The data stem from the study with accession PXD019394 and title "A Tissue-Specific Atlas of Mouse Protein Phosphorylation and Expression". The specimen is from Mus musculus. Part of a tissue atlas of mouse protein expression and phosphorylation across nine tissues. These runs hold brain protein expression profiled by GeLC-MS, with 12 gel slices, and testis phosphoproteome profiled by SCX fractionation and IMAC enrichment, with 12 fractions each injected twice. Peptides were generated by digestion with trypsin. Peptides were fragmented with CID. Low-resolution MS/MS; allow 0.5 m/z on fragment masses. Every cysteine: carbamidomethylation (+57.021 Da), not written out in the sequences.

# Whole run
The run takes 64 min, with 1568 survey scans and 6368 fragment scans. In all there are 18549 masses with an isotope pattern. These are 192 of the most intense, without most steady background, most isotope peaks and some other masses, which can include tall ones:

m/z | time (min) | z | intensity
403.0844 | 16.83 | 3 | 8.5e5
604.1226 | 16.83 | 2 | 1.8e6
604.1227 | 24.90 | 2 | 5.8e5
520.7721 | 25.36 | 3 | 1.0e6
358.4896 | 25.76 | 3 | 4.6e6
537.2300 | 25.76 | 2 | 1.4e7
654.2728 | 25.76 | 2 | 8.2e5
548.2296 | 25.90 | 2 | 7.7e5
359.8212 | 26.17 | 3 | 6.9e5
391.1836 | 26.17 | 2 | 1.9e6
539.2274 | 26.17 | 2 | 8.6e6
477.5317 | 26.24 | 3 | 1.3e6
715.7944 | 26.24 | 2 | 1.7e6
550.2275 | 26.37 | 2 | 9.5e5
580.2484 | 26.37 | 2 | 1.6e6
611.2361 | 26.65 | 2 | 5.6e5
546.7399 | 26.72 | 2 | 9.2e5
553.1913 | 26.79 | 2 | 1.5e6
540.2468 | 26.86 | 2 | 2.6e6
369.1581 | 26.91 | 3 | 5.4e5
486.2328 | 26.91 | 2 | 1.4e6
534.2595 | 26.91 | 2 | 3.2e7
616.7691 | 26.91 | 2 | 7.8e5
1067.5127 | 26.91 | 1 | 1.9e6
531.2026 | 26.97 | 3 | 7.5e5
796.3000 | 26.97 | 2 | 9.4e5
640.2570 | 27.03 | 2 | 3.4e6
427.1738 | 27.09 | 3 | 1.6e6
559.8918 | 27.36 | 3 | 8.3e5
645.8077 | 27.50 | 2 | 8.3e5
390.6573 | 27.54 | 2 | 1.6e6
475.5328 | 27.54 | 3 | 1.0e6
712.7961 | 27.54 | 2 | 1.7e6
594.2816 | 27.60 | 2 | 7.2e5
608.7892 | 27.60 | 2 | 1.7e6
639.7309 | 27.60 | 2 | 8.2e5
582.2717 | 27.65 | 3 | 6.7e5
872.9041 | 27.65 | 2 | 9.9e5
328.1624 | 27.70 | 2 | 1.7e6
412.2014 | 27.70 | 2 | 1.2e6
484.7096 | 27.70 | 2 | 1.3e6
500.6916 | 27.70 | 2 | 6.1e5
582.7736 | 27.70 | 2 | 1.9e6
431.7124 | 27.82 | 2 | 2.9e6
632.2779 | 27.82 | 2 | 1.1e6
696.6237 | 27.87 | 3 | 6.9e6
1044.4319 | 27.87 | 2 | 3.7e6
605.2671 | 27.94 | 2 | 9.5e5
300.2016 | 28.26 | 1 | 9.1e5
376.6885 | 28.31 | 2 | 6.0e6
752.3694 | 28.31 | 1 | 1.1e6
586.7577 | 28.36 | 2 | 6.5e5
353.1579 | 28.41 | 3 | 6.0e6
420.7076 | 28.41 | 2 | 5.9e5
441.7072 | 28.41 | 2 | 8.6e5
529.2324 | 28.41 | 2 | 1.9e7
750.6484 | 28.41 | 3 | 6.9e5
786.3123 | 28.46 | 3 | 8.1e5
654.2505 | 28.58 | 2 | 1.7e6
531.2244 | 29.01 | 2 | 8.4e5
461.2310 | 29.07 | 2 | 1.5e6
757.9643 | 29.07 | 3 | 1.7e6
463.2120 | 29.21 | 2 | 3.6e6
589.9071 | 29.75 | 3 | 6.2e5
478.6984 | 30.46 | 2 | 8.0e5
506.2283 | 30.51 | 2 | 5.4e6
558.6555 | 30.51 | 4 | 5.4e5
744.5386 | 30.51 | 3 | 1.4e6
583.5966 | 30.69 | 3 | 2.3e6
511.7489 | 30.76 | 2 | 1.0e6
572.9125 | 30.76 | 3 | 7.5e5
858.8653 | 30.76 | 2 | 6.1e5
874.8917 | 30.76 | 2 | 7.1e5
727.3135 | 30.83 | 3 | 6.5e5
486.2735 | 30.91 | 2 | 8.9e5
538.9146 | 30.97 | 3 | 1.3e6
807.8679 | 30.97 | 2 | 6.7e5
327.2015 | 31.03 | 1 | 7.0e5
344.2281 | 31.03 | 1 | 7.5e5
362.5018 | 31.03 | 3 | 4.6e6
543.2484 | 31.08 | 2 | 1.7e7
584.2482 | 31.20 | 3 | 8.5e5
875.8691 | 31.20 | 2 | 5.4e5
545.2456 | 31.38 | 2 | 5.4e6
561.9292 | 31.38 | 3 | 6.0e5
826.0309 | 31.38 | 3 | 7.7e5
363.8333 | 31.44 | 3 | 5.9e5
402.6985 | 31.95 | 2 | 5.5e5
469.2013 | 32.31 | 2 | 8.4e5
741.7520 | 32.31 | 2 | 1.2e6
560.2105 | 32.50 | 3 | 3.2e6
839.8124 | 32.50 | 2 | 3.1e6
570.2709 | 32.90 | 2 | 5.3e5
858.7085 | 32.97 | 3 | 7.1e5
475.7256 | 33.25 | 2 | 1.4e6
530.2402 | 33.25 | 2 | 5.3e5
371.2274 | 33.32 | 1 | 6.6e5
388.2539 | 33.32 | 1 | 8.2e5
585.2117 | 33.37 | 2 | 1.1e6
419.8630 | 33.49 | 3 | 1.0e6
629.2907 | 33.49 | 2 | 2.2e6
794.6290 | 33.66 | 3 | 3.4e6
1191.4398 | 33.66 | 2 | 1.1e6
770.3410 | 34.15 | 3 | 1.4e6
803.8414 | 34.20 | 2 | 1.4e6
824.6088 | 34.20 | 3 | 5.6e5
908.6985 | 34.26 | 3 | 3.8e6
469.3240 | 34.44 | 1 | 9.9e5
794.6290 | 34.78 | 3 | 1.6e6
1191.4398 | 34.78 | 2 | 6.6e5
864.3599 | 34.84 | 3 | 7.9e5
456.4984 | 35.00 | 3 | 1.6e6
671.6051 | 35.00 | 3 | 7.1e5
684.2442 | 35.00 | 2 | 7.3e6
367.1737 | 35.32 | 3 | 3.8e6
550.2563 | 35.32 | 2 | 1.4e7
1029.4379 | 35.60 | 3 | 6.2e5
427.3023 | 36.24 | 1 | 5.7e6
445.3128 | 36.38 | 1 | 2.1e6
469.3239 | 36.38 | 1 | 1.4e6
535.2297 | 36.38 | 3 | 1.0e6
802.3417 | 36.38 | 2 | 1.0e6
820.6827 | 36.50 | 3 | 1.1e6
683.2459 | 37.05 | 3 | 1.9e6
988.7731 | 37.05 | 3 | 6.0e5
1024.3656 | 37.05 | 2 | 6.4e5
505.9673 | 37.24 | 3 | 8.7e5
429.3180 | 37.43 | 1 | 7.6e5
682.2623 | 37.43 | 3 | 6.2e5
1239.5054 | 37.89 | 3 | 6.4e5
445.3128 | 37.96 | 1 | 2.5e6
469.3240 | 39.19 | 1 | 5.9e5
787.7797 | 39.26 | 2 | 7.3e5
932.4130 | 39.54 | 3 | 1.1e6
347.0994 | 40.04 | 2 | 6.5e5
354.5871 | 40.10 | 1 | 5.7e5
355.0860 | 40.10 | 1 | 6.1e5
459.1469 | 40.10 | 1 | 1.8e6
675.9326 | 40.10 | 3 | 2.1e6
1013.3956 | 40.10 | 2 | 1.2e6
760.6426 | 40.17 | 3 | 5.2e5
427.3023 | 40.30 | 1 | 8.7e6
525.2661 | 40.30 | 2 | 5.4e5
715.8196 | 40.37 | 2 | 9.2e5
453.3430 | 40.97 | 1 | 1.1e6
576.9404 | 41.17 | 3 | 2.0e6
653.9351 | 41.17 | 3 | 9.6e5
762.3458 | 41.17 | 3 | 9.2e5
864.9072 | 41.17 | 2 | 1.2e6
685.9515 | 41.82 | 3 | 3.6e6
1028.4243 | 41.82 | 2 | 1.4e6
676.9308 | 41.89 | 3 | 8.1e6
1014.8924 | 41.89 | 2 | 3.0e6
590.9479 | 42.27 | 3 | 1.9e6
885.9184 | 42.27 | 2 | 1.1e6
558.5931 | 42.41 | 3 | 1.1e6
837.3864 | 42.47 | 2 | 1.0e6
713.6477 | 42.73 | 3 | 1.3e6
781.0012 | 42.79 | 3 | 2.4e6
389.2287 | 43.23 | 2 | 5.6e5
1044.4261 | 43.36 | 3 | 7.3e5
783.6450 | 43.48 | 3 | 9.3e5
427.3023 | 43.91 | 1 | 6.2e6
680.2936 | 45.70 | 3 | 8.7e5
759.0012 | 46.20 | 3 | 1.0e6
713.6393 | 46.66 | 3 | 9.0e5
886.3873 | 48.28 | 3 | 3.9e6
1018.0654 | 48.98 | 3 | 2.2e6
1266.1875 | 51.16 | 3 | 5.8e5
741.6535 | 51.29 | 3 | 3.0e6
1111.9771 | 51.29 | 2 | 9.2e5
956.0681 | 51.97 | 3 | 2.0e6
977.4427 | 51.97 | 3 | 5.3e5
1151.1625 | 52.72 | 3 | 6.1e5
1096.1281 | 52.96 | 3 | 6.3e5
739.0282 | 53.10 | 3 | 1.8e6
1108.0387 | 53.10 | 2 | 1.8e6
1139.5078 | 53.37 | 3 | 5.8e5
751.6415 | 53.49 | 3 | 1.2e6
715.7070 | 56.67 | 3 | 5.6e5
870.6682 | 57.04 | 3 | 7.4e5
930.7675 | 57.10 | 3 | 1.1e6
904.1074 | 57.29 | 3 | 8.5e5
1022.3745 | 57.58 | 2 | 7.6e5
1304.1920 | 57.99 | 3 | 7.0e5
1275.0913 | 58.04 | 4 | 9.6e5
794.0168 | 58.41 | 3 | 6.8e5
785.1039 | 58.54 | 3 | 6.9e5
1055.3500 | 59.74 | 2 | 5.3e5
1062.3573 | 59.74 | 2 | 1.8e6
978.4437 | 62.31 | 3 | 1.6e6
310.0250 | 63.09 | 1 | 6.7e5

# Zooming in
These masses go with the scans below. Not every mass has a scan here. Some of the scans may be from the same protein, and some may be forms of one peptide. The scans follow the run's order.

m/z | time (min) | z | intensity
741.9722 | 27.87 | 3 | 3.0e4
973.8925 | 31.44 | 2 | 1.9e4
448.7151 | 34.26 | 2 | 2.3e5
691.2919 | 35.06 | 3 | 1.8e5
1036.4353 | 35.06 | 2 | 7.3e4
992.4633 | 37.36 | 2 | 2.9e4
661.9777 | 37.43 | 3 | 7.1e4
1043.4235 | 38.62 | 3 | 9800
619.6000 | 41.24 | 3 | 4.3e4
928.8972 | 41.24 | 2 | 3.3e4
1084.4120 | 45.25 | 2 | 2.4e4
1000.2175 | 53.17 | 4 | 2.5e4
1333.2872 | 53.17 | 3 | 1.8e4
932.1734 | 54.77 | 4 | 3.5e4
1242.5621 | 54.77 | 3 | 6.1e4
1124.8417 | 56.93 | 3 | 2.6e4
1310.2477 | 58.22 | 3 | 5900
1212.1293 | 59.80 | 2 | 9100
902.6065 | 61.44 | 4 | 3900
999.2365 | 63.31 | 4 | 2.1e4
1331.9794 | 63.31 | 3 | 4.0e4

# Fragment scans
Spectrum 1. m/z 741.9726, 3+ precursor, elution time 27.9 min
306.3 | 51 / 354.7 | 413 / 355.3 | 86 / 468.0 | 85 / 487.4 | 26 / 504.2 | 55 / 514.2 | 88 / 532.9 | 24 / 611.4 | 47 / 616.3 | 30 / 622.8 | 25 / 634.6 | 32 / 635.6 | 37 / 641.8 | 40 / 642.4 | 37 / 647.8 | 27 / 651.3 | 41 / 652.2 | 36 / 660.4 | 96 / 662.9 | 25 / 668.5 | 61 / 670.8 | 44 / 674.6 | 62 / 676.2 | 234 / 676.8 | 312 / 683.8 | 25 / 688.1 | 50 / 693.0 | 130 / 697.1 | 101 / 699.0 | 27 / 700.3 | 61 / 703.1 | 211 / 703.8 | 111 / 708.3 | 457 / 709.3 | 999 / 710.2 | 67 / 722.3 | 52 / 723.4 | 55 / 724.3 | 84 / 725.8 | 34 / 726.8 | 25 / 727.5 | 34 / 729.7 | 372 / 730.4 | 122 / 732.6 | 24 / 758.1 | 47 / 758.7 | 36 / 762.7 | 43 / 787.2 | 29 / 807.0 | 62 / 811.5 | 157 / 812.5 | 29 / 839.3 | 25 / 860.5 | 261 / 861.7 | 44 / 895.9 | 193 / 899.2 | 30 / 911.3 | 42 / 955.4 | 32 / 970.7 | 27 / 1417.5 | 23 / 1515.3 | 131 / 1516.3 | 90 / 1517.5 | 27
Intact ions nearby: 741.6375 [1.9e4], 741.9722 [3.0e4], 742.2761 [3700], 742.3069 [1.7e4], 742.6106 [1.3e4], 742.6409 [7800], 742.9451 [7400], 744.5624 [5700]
Candidate: DSTEAPKPES[Phospho]S[Phospho]PEPPPGQGR with an M+1 precursor
Assignment confidence: 99%
Matched peaks: 514.2 (y5); 611.4 (y6); 306.3 (y6(2+)); 708.3 (y7); 354.7 (y7(2+)); 468.0 (y9(2+)); 860.5 (y15(2+)); 895.9 (y16(2+)); 504.2 (b5); 955.4 (b9); 1515.3 (b13); 762.7 (y14-H3PO4(2+)); 811.5 (y15-H3PO4(2+)); 911.3 (y17-H3PO4(2+)); 1417.5 (b13-H3PO4); 709.3 (parent-H3PO4(3+)); 1516.3 (b13 iso1)

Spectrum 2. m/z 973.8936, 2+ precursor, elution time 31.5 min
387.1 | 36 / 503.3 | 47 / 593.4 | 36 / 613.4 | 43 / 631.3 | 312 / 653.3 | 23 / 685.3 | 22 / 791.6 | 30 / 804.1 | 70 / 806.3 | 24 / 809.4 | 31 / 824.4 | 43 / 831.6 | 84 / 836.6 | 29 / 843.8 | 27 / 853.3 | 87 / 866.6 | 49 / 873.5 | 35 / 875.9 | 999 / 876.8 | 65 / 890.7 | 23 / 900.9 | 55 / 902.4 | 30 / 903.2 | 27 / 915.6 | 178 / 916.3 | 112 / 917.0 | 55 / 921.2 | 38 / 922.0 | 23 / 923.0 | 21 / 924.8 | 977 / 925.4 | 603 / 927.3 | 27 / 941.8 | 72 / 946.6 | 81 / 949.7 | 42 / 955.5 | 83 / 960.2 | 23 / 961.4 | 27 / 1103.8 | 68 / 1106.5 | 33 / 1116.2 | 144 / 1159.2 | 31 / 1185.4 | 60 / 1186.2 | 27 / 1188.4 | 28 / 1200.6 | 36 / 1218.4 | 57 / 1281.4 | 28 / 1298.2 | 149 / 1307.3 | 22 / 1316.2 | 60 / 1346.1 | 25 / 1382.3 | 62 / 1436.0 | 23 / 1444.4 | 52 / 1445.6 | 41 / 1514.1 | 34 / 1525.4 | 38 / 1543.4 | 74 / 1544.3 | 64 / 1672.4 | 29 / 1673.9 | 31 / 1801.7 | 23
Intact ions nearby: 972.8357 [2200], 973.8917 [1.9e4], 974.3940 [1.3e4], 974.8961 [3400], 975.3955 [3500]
Candidate: LESHGS[Phospho]S[Phospho]EESLQVQEK
Assignment confidence: 80%
Other candidates: LES[Phospho]HGSS[Phospho]EESLQVQEK, 15%
The peaks do not settle the modification site.
Matched peaks, taking the likeliest candidate: 503.3 (y4); 631.3 (y5); 831.6 (y7); 809.4 (y13(2+)); 853.3 (y14(2+)); 1116.2 (b9); 1316.2 (b11); 1444.4 (b12); 1543.4 (b13); 387.1 (y3-NH3); 1382.3 (y12-H3PO4); 593.4 (b6-H3PO4); 1185.4 (b10-H2O); 1218.4 (b11-H3PO4); 1298.2 (b11-H2O); 1525.4 (b13-H2O); 924.8 (parent-H3PO4(2+)); 1544.3 (b13 iso1)

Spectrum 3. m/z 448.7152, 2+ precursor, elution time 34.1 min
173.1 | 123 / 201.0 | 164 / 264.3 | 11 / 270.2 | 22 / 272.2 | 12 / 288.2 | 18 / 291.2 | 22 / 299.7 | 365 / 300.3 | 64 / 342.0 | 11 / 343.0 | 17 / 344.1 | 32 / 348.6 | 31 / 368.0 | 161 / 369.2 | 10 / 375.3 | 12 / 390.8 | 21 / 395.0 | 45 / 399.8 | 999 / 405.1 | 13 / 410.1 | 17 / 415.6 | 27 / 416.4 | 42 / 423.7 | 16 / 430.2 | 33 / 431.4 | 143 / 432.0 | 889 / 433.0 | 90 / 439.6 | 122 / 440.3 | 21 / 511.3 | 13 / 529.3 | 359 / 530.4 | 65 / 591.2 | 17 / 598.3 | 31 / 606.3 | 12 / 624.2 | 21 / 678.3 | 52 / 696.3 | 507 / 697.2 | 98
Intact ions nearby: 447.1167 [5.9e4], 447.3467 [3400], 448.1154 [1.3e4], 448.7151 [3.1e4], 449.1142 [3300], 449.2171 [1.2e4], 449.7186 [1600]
Candidate: SLS[Phospho]PGSIR
Assignment confidence: 98%
Matched peaks: 432.0 (y4); 529.3 (y5); 696.3 (y6); 348.6 (y6(2+)); 201.0 (b2); 368.0 (b3); 598.3 (y6-H3PO4); 678.3 (y6-H2O); 299.7 (y6-H3PO4(2+)); 624.2 (b7-H3PO4); 173.1 (a2); 399.8 (parent-H3PO4(2+)); 439.6 (parent-H2O(2+)); 369.2 (b3 iso1); 433.0 (y4 iso1); 530.4 (y5 iso1); 697.2 (y6 iso1)

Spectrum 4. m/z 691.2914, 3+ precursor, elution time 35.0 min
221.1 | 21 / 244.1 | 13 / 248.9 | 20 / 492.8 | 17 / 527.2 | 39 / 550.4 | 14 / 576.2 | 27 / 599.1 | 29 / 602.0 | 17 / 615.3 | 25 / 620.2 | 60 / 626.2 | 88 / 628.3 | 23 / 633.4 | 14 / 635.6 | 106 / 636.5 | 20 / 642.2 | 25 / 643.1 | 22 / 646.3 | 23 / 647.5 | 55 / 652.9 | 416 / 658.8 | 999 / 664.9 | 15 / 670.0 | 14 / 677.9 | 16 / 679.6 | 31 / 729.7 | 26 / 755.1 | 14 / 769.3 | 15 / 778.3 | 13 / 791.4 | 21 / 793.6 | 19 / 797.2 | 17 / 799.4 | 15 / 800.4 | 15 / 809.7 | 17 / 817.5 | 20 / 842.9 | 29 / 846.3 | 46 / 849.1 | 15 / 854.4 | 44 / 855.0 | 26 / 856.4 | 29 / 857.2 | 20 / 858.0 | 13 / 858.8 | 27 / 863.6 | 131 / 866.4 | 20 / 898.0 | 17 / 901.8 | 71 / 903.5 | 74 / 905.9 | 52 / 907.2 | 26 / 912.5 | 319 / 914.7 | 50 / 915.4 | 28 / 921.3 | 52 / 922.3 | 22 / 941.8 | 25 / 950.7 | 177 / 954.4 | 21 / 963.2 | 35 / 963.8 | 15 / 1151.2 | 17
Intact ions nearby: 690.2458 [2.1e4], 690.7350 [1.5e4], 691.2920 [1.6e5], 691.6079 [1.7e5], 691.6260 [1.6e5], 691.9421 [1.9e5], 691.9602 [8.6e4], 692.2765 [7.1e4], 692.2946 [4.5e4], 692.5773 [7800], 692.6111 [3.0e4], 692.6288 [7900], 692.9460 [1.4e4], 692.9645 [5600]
Candidate: TFDQKDSVS[Phospho]QSS[Phospho]DQVLK
Assignment confidence: 55%
Other candidates: TFDQKDSVS[Phospho]QS[Phospho]SDQVLK, 40%
The peaks do not settle the modification site.
Matched peaks, taking the likeliest candidate: 856.4 (y7); 626.2 (y10(2+)); 855.0 (y14(2+)); 912.5 (y15(2+)); 921.3 (b8); 527.2 (y9-H3PO4(2+)); 863.6 (y15-H3PO4(2+)); 221.1 (a2); 658.8 (parent-H3PO4(3+)); 922.3 (b8 iso1)

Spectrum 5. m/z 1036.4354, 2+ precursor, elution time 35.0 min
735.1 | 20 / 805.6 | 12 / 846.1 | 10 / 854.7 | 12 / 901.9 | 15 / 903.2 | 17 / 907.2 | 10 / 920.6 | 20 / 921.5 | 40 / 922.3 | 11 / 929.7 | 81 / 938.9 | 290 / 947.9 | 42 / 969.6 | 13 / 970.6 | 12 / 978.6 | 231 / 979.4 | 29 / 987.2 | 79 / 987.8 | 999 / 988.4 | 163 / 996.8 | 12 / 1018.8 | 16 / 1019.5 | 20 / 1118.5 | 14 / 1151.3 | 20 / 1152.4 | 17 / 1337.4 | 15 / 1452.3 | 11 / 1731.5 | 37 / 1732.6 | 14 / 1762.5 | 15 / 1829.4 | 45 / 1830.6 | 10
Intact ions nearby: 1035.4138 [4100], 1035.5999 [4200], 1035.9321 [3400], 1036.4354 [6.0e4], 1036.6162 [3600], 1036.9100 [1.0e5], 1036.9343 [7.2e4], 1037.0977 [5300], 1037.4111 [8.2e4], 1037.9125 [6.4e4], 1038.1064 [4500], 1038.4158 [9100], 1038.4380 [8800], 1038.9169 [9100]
Candidate: TFDQKDSVS[Phospho]QSS[Phospho]DQVLK
Assignment confidence: 35%
Other candidates: TFDQKDSVS[Phospho]QS[Phospho]SDQVLK, 25%; TFDQKDSVSQS[Phospho]S[Phospho]DQVLK, 25%; none of these, 15%
The peaks do not settle the modification site.
Matched peaks, taking the likeliest candidate: 735.1 (b6); 921.5 (b8); 1118.5 (b10-H3PO4); 987.8 (parent-H3PO4(2+)); 922.3 (b8 iso1)

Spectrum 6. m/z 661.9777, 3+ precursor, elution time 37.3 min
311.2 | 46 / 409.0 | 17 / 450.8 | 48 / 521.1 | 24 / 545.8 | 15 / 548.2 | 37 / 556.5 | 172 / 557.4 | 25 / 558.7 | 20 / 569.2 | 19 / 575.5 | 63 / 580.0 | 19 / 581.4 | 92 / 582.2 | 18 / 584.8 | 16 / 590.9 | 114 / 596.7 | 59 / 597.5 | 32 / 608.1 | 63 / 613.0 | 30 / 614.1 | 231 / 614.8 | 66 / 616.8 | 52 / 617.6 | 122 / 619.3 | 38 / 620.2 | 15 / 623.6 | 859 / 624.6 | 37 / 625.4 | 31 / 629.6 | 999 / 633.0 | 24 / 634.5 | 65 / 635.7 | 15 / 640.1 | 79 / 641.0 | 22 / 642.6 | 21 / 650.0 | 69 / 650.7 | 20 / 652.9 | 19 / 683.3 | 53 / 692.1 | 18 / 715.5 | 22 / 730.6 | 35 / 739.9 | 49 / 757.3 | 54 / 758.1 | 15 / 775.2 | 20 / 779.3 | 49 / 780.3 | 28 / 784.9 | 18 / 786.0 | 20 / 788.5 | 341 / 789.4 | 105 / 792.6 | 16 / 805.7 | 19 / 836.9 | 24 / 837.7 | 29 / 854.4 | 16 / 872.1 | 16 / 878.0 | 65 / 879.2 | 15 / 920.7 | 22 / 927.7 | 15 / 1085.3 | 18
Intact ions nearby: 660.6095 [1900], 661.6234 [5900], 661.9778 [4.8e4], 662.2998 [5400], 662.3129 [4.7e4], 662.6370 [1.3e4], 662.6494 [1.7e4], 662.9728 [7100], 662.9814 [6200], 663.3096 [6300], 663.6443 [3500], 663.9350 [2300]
Candidate: SGPS[Phospho]PLSS[Phospho]PNGKLTVASPK
Assignment confidence: 65%
Other candidates: S[Phospho]GPSPLSS[Phospho]PNGKLTVASPK, 25%; SGPS[Phospho]PLSSPNGKLTVAS[Phospho]PK, 5%
The peaks do not settle the modification site.
Matched peaks, taking the likeliest candidate: 715.5 (y7); 450.8 (y9(2+)); 556.5 (y11(2+)); 640.1 (y12(2+)); 788.5 (y15(2+)); 614.1 (y17(3+)); 619.3 (b6); 590.9 (y12-H3PO4(2+)); 634.5 (y13-H3PO4(2+)); 311.2 (b4-H3PO4); 775.2 (b8-H3PO4); 629.6 (parent-H3PO4(3+)); 620.2 (b6 iso1)

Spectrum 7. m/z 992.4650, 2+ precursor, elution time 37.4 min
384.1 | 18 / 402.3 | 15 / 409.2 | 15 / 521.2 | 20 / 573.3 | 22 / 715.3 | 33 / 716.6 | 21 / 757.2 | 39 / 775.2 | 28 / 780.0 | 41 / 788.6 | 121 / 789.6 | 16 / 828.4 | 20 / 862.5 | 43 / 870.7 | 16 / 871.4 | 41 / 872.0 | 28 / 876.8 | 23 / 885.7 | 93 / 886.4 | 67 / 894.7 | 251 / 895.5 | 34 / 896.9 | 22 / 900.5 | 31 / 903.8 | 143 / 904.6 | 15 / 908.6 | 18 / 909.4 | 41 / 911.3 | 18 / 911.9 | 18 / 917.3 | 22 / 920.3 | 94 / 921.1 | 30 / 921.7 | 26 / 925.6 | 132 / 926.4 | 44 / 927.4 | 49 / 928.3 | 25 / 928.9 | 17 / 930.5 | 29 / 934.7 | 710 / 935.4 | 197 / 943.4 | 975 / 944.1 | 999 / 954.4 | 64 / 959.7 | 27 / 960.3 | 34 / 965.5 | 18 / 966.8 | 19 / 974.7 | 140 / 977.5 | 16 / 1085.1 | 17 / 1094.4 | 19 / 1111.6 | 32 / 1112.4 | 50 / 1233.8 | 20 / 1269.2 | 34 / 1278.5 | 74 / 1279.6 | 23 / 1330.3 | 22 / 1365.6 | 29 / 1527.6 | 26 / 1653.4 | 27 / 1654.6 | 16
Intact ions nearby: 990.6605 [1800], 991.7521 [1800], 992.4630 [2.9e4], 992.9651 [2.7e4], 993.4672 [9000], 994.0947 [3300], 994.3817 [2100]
Candidate: SGPS[Phospho]PLSS[Phospho]PNGKLTVASPK
Assignment confidence: 85%
Other candidates: SGPSPLS[Phospho]S[Phospho]PNGKLTVASPK, 10%
The peaks do not settle the modification site.
Matched peaks, taking the likeliest candidate: 402.3 (y4); 715.3 (y7); 900.5 (y9); 1111.6 (y11); 1278.5 (y12); 788.6 (y15(2+)); 920.3 (y17(2+)); 521.2 (b6-H3PO4); 775.2 (b8-H3PO4); 943.4 (parent-H3PO4(2+)); 1279.6 (y12 iso1)

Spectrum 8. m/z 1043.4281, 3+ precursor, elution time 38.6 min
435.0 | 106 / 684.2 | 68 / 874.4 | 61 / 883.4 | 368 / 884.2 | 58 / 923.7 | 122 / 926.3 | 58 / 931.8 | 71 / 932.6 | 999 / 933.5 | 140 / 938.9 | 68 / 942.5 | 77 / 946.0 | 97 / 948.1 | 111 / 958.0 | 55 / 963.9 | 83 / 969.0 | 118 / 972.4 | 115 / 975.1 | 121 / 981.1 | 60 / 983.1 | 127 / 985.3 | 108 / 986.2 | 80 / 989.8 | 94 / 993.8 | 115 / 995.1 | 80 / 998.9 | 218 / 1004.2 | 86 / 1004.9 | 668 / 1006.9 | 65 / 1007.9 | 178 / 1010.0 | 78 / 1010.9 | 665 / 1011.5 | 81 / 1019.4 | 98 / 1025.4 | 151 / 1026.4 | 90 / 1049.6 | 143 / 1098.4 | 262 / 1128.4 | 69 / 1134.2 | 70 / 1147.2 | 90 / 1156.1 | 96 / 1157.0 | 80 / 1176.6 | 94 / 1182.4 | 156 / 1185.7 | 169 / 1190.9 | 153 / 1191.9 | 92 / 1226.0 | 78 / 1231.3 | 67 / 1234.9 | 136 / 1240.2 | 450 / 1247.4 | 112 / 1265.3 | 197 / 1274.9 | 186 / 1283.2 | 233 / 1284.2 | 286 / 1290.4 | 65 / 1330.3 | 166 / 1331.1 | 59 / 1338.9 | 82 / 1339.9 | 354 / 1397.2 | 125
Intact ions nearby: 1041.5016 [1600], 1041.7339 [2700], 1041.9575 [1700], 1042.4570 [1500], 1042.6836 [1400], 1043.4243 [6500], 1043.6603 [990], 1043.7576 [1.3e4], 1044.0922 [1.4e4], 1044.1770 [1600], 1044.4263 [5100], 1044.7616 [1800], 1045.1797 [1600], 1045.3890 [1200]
Candidate: STFVQSPADACTPPDTSS[Phospho]AS[Phospho]EDEGSLRR
Assignment confidence: 15%
Other candidates: STFVQSPADACTPPDTSS[Phospho]ASEDEGS[Phospho]LRR, 15%; STFVQSPADACTPPDTS[Phospho]SASEDEGS[Phospho]LRR, 10%; STFVQSPADACTPPDTS[Phospho]SAS[Phospho]EDEGSLRR, 10%; none of these, 50%
The peaks do not settle the modification site.
Matched peaks, taking the likeliest candidate: 1128.4 (y9); 932.6 (y16(2+)); 983.1 (y17(2+)); 1098.4 (y19(2+)); 1156.1 (y20(2+)); 1240.2 (y22(2+)); 1397.2 (y25(2+)); 931.8 (y25(3+)); 981.1 (y26(3+)); 1049.6 (y19-H3PO4(2+)); 1290.4 (b24-H2O(2+)); 883.4 (y16-H3PO4(2+) or y15(2+)); 1182.4 (y10-NH3 or y21-H2O(2+)); 1010.9 (parent-H3PO4(3+))

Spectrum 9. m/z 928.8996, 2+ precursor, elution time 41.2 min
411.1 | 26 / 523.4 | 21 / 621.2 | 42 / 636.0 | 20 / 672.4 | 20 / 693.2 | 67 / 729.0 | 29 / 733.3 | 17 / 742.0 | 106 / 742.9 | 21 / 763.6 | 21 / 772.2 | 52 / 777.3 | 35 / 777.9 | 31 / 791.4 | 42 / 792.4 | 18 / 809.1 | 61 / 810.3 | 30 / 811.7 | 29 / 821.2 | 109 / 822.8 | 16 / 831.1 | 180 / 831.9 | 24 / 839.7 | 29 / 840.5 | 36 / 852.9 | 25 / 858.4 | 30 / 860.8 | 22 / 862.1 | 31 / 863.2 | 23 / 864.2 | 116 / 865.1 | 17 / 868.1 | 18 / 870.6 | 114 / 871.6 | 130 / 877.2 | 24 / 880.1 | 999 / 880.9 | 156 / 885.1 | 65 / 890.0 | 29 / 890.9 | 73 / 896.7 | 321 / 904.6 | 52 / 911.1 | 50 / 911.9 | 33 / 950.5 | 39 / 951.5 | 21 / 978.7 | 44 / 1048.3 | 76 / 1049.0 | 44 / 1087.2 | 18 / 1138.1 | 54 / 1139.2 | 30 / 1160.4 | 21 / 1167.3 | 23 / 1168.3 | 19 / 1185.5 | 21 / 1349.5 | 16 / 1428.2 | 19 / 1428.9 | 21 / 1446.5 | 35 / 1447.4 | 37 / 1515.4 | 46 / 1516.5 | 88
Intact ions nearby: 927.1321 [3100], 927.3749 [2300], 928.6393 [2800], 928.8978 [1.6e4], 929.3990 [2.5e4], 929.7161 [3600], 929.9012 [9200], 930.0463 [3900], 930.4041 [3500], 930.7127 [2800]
Candidate: SESAPSLHPYS[Phospho]PLS[Phospho]PK
Assignment confidence: 95%
Matched peaks: 411.1 (y3); 621.2 (y5); 1048.3 (y8); 1185.5 (y9); 742.0 (y12(2+)); 777.3 (y13(2+)); 821.2 (y14(2+)); 672.4 (b7); 809.1 (b8); 1446.5 (b13); 523.4 (y5-H3PO4); 950.5 (y8-H3PO4); 1087.2 (y9-H3PO4); 1167.3 (y9-H2O); 791.4 (b8-H2O); 1515.4 (b14-H3PO4); 880.1 (parent-H3PO4(2+)); 792.4 (b8-H2O iso1); 951.5 (y8-H3PO4 iso1); 1447.4 (b13 iso1)

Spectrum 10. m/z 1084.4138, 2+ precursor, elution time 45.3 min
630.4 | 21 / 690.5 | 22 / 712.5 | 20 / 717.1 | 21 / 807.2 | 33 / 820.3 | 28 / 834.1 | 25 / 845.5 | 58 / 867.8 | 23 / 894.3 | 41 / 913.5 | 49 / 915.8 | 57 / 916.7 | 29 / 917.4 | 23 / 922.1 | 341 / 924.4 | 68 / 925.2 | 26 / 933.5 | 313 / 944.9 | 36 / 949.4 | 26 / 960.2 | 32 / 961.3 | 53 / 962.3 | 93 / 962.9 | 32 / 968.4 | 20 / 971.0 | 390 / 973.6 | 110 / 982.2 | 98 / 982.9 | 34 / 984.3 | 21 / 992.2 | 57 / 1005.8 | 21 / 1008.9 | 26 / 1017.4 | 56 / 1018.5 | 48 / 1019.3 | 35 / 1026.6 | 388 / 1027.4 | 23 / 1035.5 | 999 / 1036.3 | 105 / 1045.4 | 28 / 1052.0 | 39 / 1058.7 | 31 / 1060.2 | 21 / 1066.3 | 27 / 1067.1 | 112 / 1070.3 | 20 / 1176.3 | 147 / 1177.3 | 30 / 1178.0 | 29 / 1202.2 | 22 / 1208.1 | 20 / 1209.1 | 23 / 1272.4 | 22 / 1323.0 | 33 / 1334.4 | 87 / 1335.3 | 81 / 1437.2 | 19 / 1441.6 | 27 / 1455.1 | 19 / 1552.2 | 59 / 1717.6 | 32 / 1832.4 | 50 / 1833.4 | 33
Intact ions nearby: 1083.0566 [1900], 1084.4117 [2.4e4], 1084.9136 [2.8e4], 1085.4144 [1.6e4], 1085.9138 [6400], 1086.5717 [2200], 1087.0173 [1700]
Candidate: LNPYKNDDTDSAS[Phospho]TDDMW
Assignment confidence: 70%
Other candidates: LNPYKNDDTDSAST[Phospho]DDMW, 25%
The peaks do not settle the modification site.
Matched peaks, taking the likeliest candidate: 834.1 (y6); 992.2 (y8); 971.0 (y16(2+)); 960.2 (b8); 1176.3 (b10); 1334.4 (b12); 1717.6 (b15); 1832.4 (b16); 982.2 (b17(2+)); 807.2 (y7-H3PO4); 894.3 (y8-H3PO4); 867.8 (b16-H3PO4(2+)); 933.5 (b17-H3PO4(2+)); 922.1 (y15(2+) or y16-H3PO4(2+)); 962.3 (y16-H2O(2+) or y16-NH3(2+)); 973.6 (b17-H2O(2+) or b17-NH3(2+)); 1035.5 (parent-H3PO4(2+)); 1177.3 (b10 iso1); 1335.3 (b12 iso1); 1833.4 (b16 iso1)

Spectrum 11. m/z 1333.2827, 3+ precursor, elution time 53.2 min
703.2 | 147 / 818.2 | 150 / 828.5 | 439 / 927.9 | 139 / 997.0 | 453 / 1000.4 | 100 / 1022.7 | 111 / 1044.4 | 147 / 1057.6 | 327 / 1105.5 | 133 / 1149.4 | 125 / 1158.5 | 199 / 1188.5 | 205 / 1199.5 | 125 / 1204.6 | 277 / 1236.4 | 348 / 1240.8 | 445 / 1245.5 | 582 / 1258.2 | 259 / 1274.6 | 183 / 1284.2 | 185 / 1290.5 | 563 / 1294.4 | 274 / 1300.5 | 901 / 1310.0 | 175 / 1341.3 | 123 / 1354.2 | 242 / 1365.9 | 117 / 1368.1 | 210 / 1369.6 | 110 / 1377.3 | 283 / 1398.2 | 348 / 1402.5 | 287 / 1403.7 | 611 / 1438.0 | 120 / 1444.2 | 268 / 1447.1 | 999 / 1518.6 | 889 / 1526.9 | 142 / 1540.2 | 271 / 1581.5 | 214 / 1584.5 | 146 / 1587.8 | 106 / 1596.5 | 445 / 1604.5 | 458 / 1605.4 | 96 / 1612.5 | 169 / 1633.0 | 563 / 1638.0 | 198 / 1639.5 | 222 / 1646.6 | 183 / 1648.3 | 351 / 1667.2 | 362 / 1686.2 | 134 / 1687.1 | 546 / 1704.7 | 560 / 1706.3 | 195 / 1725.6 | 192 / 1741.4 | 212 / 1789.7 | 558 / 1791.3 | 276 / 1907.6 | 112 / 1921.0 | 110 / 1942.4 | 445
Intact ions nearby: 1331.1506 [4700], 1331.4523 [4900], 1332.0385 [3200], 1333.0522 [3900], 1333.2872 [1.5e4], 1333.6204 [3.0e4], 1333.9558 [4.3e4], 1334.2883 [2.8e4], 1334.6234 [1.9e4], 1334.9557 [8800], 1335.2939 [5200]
Candidate: TADVSQMLVCSPEGEPHS[Phospho]PPEEPVVSTGPTVIGISEGK
Assignment confidence: 90%
Matched peaks: 703.2 (y7); 1000.4 (y10); 1057.6 (y11); 1158.5 (y12); 1245.5 (y13); 997.0 (y20(2+)); 1149.4 (y22(2+)); 1290.5 (y25(2+)); 1403.7 (y27(2+)); 1447.1 (y28(2+)); 1526.9 (y29(2+)); 1633.0 (y31(2+)); 1204.6 (y34(3+)); 1105.5 (b10); 1604.5 (b15); 1377.3 (b25(2+)); 1648.3 (b31(2+)); 1704.7 (b32(2+)); 1789.7 (b34(2+)); 1188.5 (y23-H2O(2+)); 1398.2 (y28-H3PO4(2+)); 1438.0 (y28-H2O(2+)); 1584.5 (y31-H3PO4(2+)); 1907.6 (b18-H3PO4); 1368.1 (b25-H2O(2+)); 818.2 (a8); 1300.5 (parent-H3PO4(3+)); 1605.4 (b15 iso1)

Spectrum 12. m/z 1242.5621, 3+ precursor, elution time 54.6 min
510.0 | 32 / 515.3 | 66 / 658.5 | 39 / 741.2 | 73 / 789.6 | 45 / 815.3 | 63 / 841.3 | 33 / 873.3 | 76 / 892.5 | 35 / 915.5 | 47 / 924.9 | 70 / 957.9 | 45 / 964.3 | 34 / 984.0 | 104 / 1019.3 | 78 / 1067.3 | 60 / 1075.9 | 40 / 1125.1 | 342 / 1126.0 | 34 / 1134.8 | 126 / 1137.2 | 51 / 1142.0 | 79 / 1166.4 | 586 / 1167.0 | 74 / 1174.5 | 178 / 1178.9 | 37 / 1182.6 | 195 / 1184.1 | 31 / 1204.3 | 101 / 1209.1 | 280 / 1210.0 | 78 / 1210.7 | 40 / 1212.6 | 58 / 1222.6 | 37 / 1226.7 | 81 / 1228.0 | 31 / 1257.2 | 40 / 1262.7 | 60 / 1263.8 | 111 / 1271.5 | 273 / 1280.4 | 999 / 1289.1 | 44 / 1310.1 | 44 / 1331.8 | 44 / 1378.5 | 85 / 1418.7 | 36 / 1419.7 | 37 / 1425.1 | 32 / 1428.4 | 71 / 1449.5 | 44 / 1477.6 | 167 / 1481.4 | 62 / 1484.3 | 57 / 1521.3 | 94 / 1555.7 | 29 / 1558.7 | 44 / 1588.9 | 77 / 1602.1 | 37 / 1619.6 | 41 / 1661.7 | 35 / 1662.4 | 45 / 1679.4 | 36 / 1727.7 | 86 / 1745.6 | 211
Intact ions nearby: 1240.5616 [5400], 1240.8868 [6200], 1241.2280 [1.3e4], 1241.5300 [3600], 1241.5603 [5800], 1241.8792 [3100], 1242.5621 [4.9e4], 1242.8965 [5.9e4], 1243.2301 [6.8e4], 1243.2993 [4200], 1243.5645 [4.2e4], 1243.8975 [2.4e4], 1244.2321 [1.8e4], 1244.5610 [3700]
Candidate: LAALKDEPQTVPDVPSFGDS[Phospho]PPLS[Phospho]PIDMDTQER
Assignment confidence: 55%
Other candidates: LAALKDEPQTVPDVPSFGDS[Phospho]PPLSPIDMDT[Phospho]QER, 40%
The peaks do not settle the modification site.
Matched peaks, taking the likeliest candidate: 1481.4 (y12); 1745.6 (y14); 873.3 (y14(2+)); 1125.1 (y19(2+)); 1174.5 (y20(2+)); 1280.4 (y22(2+)); 1166.4 (b11); 1263.8 (b12); 1378.5 (b13); 1477.6 (b14); 1661.7 (b16); 1228.0 (b23(2+)); 984.0 (y17-H3PO4(2+)); 1075.9 (y19-H3PO4(2+)); 1178.9 (b23-H3PO4(2+)); 1262.7 (b24-H3PO4(2+)); 1425.1 (b27-H3PO4(2+)); 1271.5 (y10 or y22-H2O(2+))

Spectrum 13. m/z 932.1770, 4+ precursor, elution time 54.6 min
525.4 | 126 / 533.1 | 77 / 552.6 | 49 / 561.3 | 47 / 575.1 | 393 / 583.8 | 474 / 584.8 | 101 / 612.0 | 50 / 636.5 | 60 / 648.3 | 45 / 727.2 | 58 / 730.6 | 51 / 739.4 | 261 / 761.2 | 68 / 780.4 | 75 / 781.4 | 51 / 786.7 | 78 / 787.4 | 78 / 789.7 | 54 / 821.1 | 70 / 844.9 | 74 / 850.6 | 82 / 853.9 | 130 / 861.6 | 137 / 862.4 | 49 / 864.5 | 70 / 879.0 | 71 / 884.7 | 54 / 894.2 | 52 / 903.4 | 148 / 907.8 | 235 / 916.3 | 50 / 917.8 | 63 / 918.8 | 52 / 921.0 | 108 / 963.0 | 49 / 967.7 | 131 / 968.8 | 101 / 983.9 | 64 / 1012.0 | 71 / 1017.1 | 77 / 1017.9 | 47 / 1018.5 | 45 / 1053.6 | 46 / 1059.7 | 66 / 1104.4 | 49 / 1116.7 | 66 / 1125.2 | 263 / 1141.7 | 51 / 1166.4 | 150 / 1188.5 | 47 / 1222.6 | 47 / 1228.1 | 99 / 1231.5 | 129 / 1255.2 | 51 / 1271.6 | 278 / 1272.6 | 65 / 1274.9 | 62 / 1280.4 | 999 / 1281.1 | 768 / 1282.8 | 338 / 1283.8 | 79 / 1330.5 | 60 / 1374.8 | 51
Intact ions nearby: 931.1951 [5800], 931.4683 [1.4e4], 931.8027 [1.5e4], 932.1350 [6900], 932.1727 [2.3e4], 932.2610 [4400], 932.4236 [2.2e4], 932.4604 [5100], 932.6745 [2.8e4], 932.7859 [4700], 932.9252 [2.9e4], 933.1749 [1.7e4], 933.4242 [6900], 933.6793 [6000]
Candidate: LAALKDEPQTVPDVPSFGDS[Phospho]PPLS[Phospho]PIDMDTQER
Assignment confidence: 80%
Other candidates: LAALKDEPQTVPDVPS[Phospho]FGDSPPLS[Phospho]PIDMDTQER, 5%
The peaks do not settle the modification site.
Matched peaks, taking the likeliest candidate: 533.1 (y4); 648.3 (y5); 894.2 (y7); 1104.4 (y9); 1271.6 (y10); 1280.4 (y22(2+)); 1166.4 (b11); 583.8 (b11(2+)); 739.4 (b14(2+)); 1228.1 (b23(2+)); 761.2 (y6-H2O); 983.9 (y17-H3PO4(2+)); 1231.5 (y22-H3PO4(2+)); 1125.2 (y19(2+) or y20-H3PO4(2+)); 907.8 (parent-H3PO4(4+)); 1272.6 (y10 iso1)

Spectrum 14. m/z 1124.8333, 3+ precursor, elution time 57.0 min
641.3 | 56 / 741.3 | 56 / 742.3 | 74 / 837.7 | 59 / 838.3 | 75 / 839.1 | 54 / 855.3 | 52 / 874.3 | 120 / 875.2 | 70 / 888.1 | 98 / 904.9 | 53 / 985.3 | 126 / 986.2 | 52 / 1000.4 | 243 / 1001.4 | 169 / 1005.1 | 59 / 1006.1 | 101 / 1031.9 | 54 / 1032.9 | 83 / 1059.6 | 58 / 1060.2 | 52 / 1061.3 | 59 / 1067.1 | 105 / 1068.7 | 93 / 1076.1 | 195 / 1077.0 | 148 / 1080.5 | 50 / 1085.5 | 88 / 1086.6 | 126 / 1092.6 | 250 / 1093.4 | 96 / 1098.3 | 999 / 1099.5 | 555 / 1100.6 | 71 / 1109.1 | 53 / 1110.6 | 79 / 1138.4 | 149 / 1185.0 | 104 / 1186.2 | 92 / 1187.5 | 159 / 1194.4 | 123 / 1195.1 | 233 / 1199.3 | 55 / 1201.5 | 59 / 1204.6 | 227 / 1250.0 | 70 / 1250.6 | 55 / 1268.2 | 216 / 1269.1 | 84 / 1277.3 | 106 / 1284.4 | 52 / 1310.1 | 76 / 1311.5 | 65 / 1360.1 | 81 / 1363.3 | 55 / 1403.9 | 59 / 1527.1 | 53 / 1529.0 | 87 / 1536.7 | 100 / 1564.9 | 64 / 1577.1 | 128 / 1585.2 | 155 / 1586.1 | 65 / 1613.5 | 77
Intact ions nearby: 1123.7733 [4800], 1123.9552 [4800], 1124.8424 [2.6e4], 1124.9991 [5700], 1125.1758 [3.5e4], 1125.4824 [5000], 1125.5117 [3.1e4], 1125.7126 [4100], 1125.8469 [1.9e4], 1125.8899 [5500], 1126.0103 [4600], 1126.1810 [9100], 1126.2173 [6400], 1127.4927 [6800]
Candidate: AFS[Phospho]HDSIFIPDGGAESEQTVQAMSQDNILGK
Assignment confidence: 60%
Other candidates: AFSHDS[Phospho]IFIPDGGAESEQTVQAMSQDNILGK, 30%
The peaks do not settle the modification site.
Matched peaks, taking the likeliest candidate: 874.3 (y8); 1204.6 (y11); 1031.9 (y20(2+)); 1138.4 (y22(2+)); 1194.4 (y23(2+)); 1268.2 (y24(2+)); 838.3 (b7); 985.3 (b8); 1098.3 (b9); 1185.0 (b22(2+)); 1250.0 (b23(2+)); 1585.2 (b29(2+)); 641.3 (y6-H2O); 1187.5 (y11-NH3); 1000.4 (b9-H3PO4); 1284.4 (b24-H2O(2+)); 1564.9 (b30-H3PO4(2+)); 1529.0 (b28(2+) or y29-H3PO4(2+)); 875.2 (y8 iso1); 1001.4 (b9-H3PO4 iso1)

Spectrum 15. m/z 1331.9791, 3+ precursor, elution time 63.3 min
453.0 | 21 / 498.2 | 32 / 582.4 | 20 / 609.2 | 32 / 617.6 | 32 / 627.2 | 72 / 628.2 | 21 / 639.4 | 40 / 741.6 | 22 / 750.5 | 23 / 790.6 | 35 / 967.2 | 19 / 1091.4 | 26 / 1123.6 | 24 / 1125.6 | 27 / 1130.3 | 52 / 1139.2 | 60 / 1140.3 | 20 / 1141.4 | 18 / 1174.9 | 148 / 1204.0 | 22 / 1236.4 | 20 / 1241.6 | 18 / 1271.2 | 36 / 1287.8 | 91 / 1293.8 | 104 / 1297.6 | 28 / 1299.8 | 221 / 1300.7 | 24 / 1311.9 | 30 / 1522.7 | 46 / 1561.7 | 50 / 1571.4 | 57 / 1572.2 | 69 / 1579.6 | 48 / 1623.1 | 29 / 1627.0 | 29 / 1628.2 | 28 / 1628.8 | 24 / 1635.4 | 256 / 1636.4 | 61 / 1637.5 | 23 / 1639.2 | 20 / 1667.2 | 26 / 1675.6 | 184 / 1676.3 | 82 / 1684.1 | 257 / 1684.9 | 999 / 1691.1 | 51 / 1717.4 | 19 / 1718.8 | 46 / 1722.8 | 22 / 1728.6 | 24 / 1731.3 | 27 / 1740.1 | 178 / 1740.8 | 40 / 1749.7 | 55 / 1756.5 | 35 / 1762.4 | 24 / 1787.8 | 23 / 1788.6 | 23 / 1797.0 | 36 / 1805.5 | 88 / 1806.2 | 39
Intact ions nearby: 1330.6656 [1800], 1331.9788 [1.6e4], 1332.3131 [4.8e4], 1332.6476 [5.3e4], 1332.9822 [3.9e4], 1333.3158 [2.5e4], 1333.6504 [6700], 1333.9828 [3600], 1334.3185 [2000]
Candidate: SPAELEPEPELEVLLAPVEEAGDADEGTVTRPLS[Phospho]PTR
Assignment confidence: 80%
Other candidates: SPAELEPEPELEVLLAPVEEAGDADEGTVTRPLSPT[Phospho]R, 5%; none of these, 15%
The peaks do not settle the modification site.
Matched peaks, taking the likeliest candidate: 750.5 (y6); 1579.6 (y14); 790.6 (y14(2+)); 1139.2 (y21(2+)); 1174.9 (y22(2+)); 1287.8 (y24(2+)); 1571.4 (y29(2+)); 1684.1 (y31(2+)); 1805.5 (y33(2+)); 498.2 (b5); 627.2 (b6); 1623.1 (b31(2+)); 1561.7 (y14-H2O); 741.6 (y14-H3PO4(2+)); 1125.6 (y22-H3PO4(2+)); 1635.4 (y31-H3PO4(2+)); 1675.6 (y31-H2O(2+)); 1740.1 (y32-H2O(2+)); 1756.5 (y33-H3PO4(2+)); 609.2 (b6-H2O); 1628.8 (b15-H2O); 1762.4 (b34-H3PO4(2+)); 1293.8 (a12); 1299.8 (parent-H3PO4(3+)); 628.2 (b6 iso1)

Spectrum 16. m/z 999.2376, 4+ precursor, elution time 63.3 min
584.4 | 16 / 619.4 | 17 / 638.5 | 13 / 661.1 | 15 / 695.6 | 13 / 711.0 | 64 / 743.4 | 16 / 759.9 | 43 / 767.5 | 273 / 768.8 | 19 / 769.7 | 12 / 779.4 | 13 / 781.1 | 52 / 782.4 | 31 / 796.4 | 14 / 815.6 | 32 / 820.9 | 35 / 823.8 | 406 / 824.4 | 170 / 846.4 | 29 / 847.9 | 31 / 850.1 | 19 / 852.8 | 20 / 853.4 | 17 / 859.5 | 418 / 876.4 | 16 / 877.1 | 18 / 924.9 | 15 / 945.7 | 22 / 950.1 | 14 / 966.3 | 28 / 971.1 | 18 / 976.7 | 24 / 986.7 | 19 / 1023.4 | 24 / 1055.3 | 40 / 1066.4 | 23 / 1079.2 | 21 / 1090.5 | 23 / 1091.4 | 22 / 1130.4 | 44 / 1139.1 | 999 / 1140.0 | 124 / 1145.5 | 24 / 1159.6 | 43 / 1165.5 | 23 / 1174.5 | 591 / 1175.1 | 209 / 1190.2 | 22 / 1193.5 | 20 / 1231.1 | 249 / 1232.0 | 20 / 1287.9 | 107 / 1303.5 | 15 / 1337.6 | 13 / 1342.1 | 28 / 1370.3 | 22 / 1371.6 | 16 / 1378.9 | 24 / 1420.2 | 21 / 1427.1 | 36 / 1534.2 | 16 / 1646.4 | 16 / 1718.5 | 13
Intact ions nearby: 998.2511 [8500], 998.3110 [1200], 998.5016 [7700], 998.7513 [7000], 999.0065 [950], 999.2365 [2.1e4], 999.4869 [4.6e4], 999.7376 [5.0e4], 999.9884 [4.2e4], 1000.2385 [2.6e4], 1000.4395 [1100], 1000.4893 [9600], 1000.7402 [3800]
Candidate: SPAELEPEPELEVLLAPVEEAGDADEGTVTRPLS[Phospho]PTR
Assignment confidence: 70%
Other candidates: SPAELEPEPELEVLLAPVEEAGDADEGTVTRPLSPT[Phospho]R, 5%; SPAELEPEPELEVLLAPVEEAGDADEGT[Phospho]VTRPLSPTR, 5%; SPAELEPEPELEVLLAPVEEAGDADEGTVT[Phospho]RPLSPTR, 5%
The peaks do not settle the modification site.
Matched peaks, taking the likeliest candidate: 847.9 (y15(2+)); 976.7 (y18(2+)); 1139.1 (y21(2+)); 759.9 (y21(3+)); 1174.5 (y22(2+)); 1231.1 (y23(2+)); 1287.9 (y24(2+)); 767.5 (b14(2+)); 824.4 (b15(2+)); 859.5 (b16(2+) or y25-H3PO4(3+))

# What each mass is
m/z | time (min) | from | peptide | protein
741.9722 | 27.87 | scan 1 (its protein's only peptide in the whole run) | DSTEAPKPES[Phospho]S[Phospho]PEPPPGQGR with an M+1 precursor | Ints1 (rests on one peptide)
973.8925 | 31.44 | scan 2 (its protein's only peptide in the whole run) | LESHGS[Phospho]S[Phospho]EESLQVQEK (site uncertain) | Vcan (rests on one peptide)
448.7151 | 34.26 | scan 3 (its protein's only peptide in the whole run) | SLS[Phospho]PGSIR | Fam186b (rests on one peptide)
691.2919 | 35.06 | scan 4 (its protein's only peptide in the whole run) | TFDQKDSVS[Phospho]QSS[Phospho]DQVLK (site uncertain) | Terb1 (or a close relative) (rests on one peptide)
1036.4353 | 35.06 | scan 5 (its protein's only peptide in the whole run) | TFDQKDSVS[Phospho]QSS[Phospho]DQVLK (site uncertain) | Terb1 (or a close relative) (rests on one peptide)
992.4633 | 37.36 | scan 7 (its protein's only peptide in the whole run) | SGPS[Phospho]PLSS[Phospho]PNGKLTVASPK (site uncertain) | Ankrd17 (rests on one peptide)
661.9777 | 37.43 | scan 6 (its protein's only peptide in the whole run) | SGPS[Phospho]PLSS[Phospho]PNGKLTVASPK (site uncertain) | Ankrd17 (rests on one peptide)
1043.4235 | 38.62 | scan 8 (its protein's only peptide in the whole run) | STFVQSPADACTPPDTSS[Phospho]AS[Phospho]EDEGSLRR (only a guess) | Dip2b, if the peptide is right (rests on one peptide)
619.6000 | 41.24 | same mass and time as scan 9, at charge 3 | SESAPSLHPYS[Phospho]PLS[Phospho]PK | Ppp1r13l
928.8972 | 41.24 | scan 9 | SESAPSLHPYS[Phospho]PLS[Phospho]PK | Ppp1r13l
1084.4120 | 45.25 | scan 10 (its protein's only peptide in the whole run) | LNPYKNDDTDSAS[Phospho]TDDMW (site uncertain) | Ppm1a (rests on one peptide)
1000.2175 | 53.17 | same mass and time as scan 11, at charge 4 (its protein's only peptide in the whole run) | TADVSQMLVCSPEGEPHS[Phospho]PPEEPVVSTGPTVIGISEGK | Taf7l (rests on one peptide)
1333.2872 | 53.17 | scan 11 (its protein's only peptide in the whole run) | TADVSQMLVCSPEGEPHS[Phospho]PPEEPVVSTGPTVIGISEGK | Taf7l (rests on one peptide)
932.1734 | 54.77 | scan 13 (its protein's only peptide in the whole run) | LAALKDEPQTVPDVPSFGDS[Phospho]PPLS[Phospho]PIDMDTQER (site uncertain) | Jund (rests on one peptide)
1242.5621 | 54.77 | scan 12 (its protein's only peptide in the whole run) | LAALKDEPQTVPDVPSFGDS[Phospho]PPLS[Phospho]PIDMDTQER (site uncertain) | Jund (rests on one peptide)
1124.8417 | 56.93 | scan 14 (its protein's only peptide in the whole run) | AFS[Phospho]HDSIFIPDGGAESEQTVQAMSQDNILGK (site uncertain) | Cracd (rests on one peptide)
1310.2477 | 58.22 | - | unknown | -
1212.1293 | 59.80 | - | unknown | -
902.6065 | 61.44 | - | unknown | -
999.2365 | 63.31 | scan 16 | SPAELEPEPELEVLLAPVEEAGDADEGTVTRPLS[Phospho]PTR (site uncertain) | Ppp1r13l
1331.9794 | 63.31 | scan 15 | SPAELEPEPELEVLLAPVEEAGDADEGTVTRPLS[Phospho]PTR (site uncertain) | Ppp1r13l

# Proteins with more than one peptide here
- Scans 9, 15 and 16: 2 peptides of RelA-associated inhibitor (Ppp1r13l, Q5I1X5). These scans cover residues 100-115 and 452-488 of its 824 residues.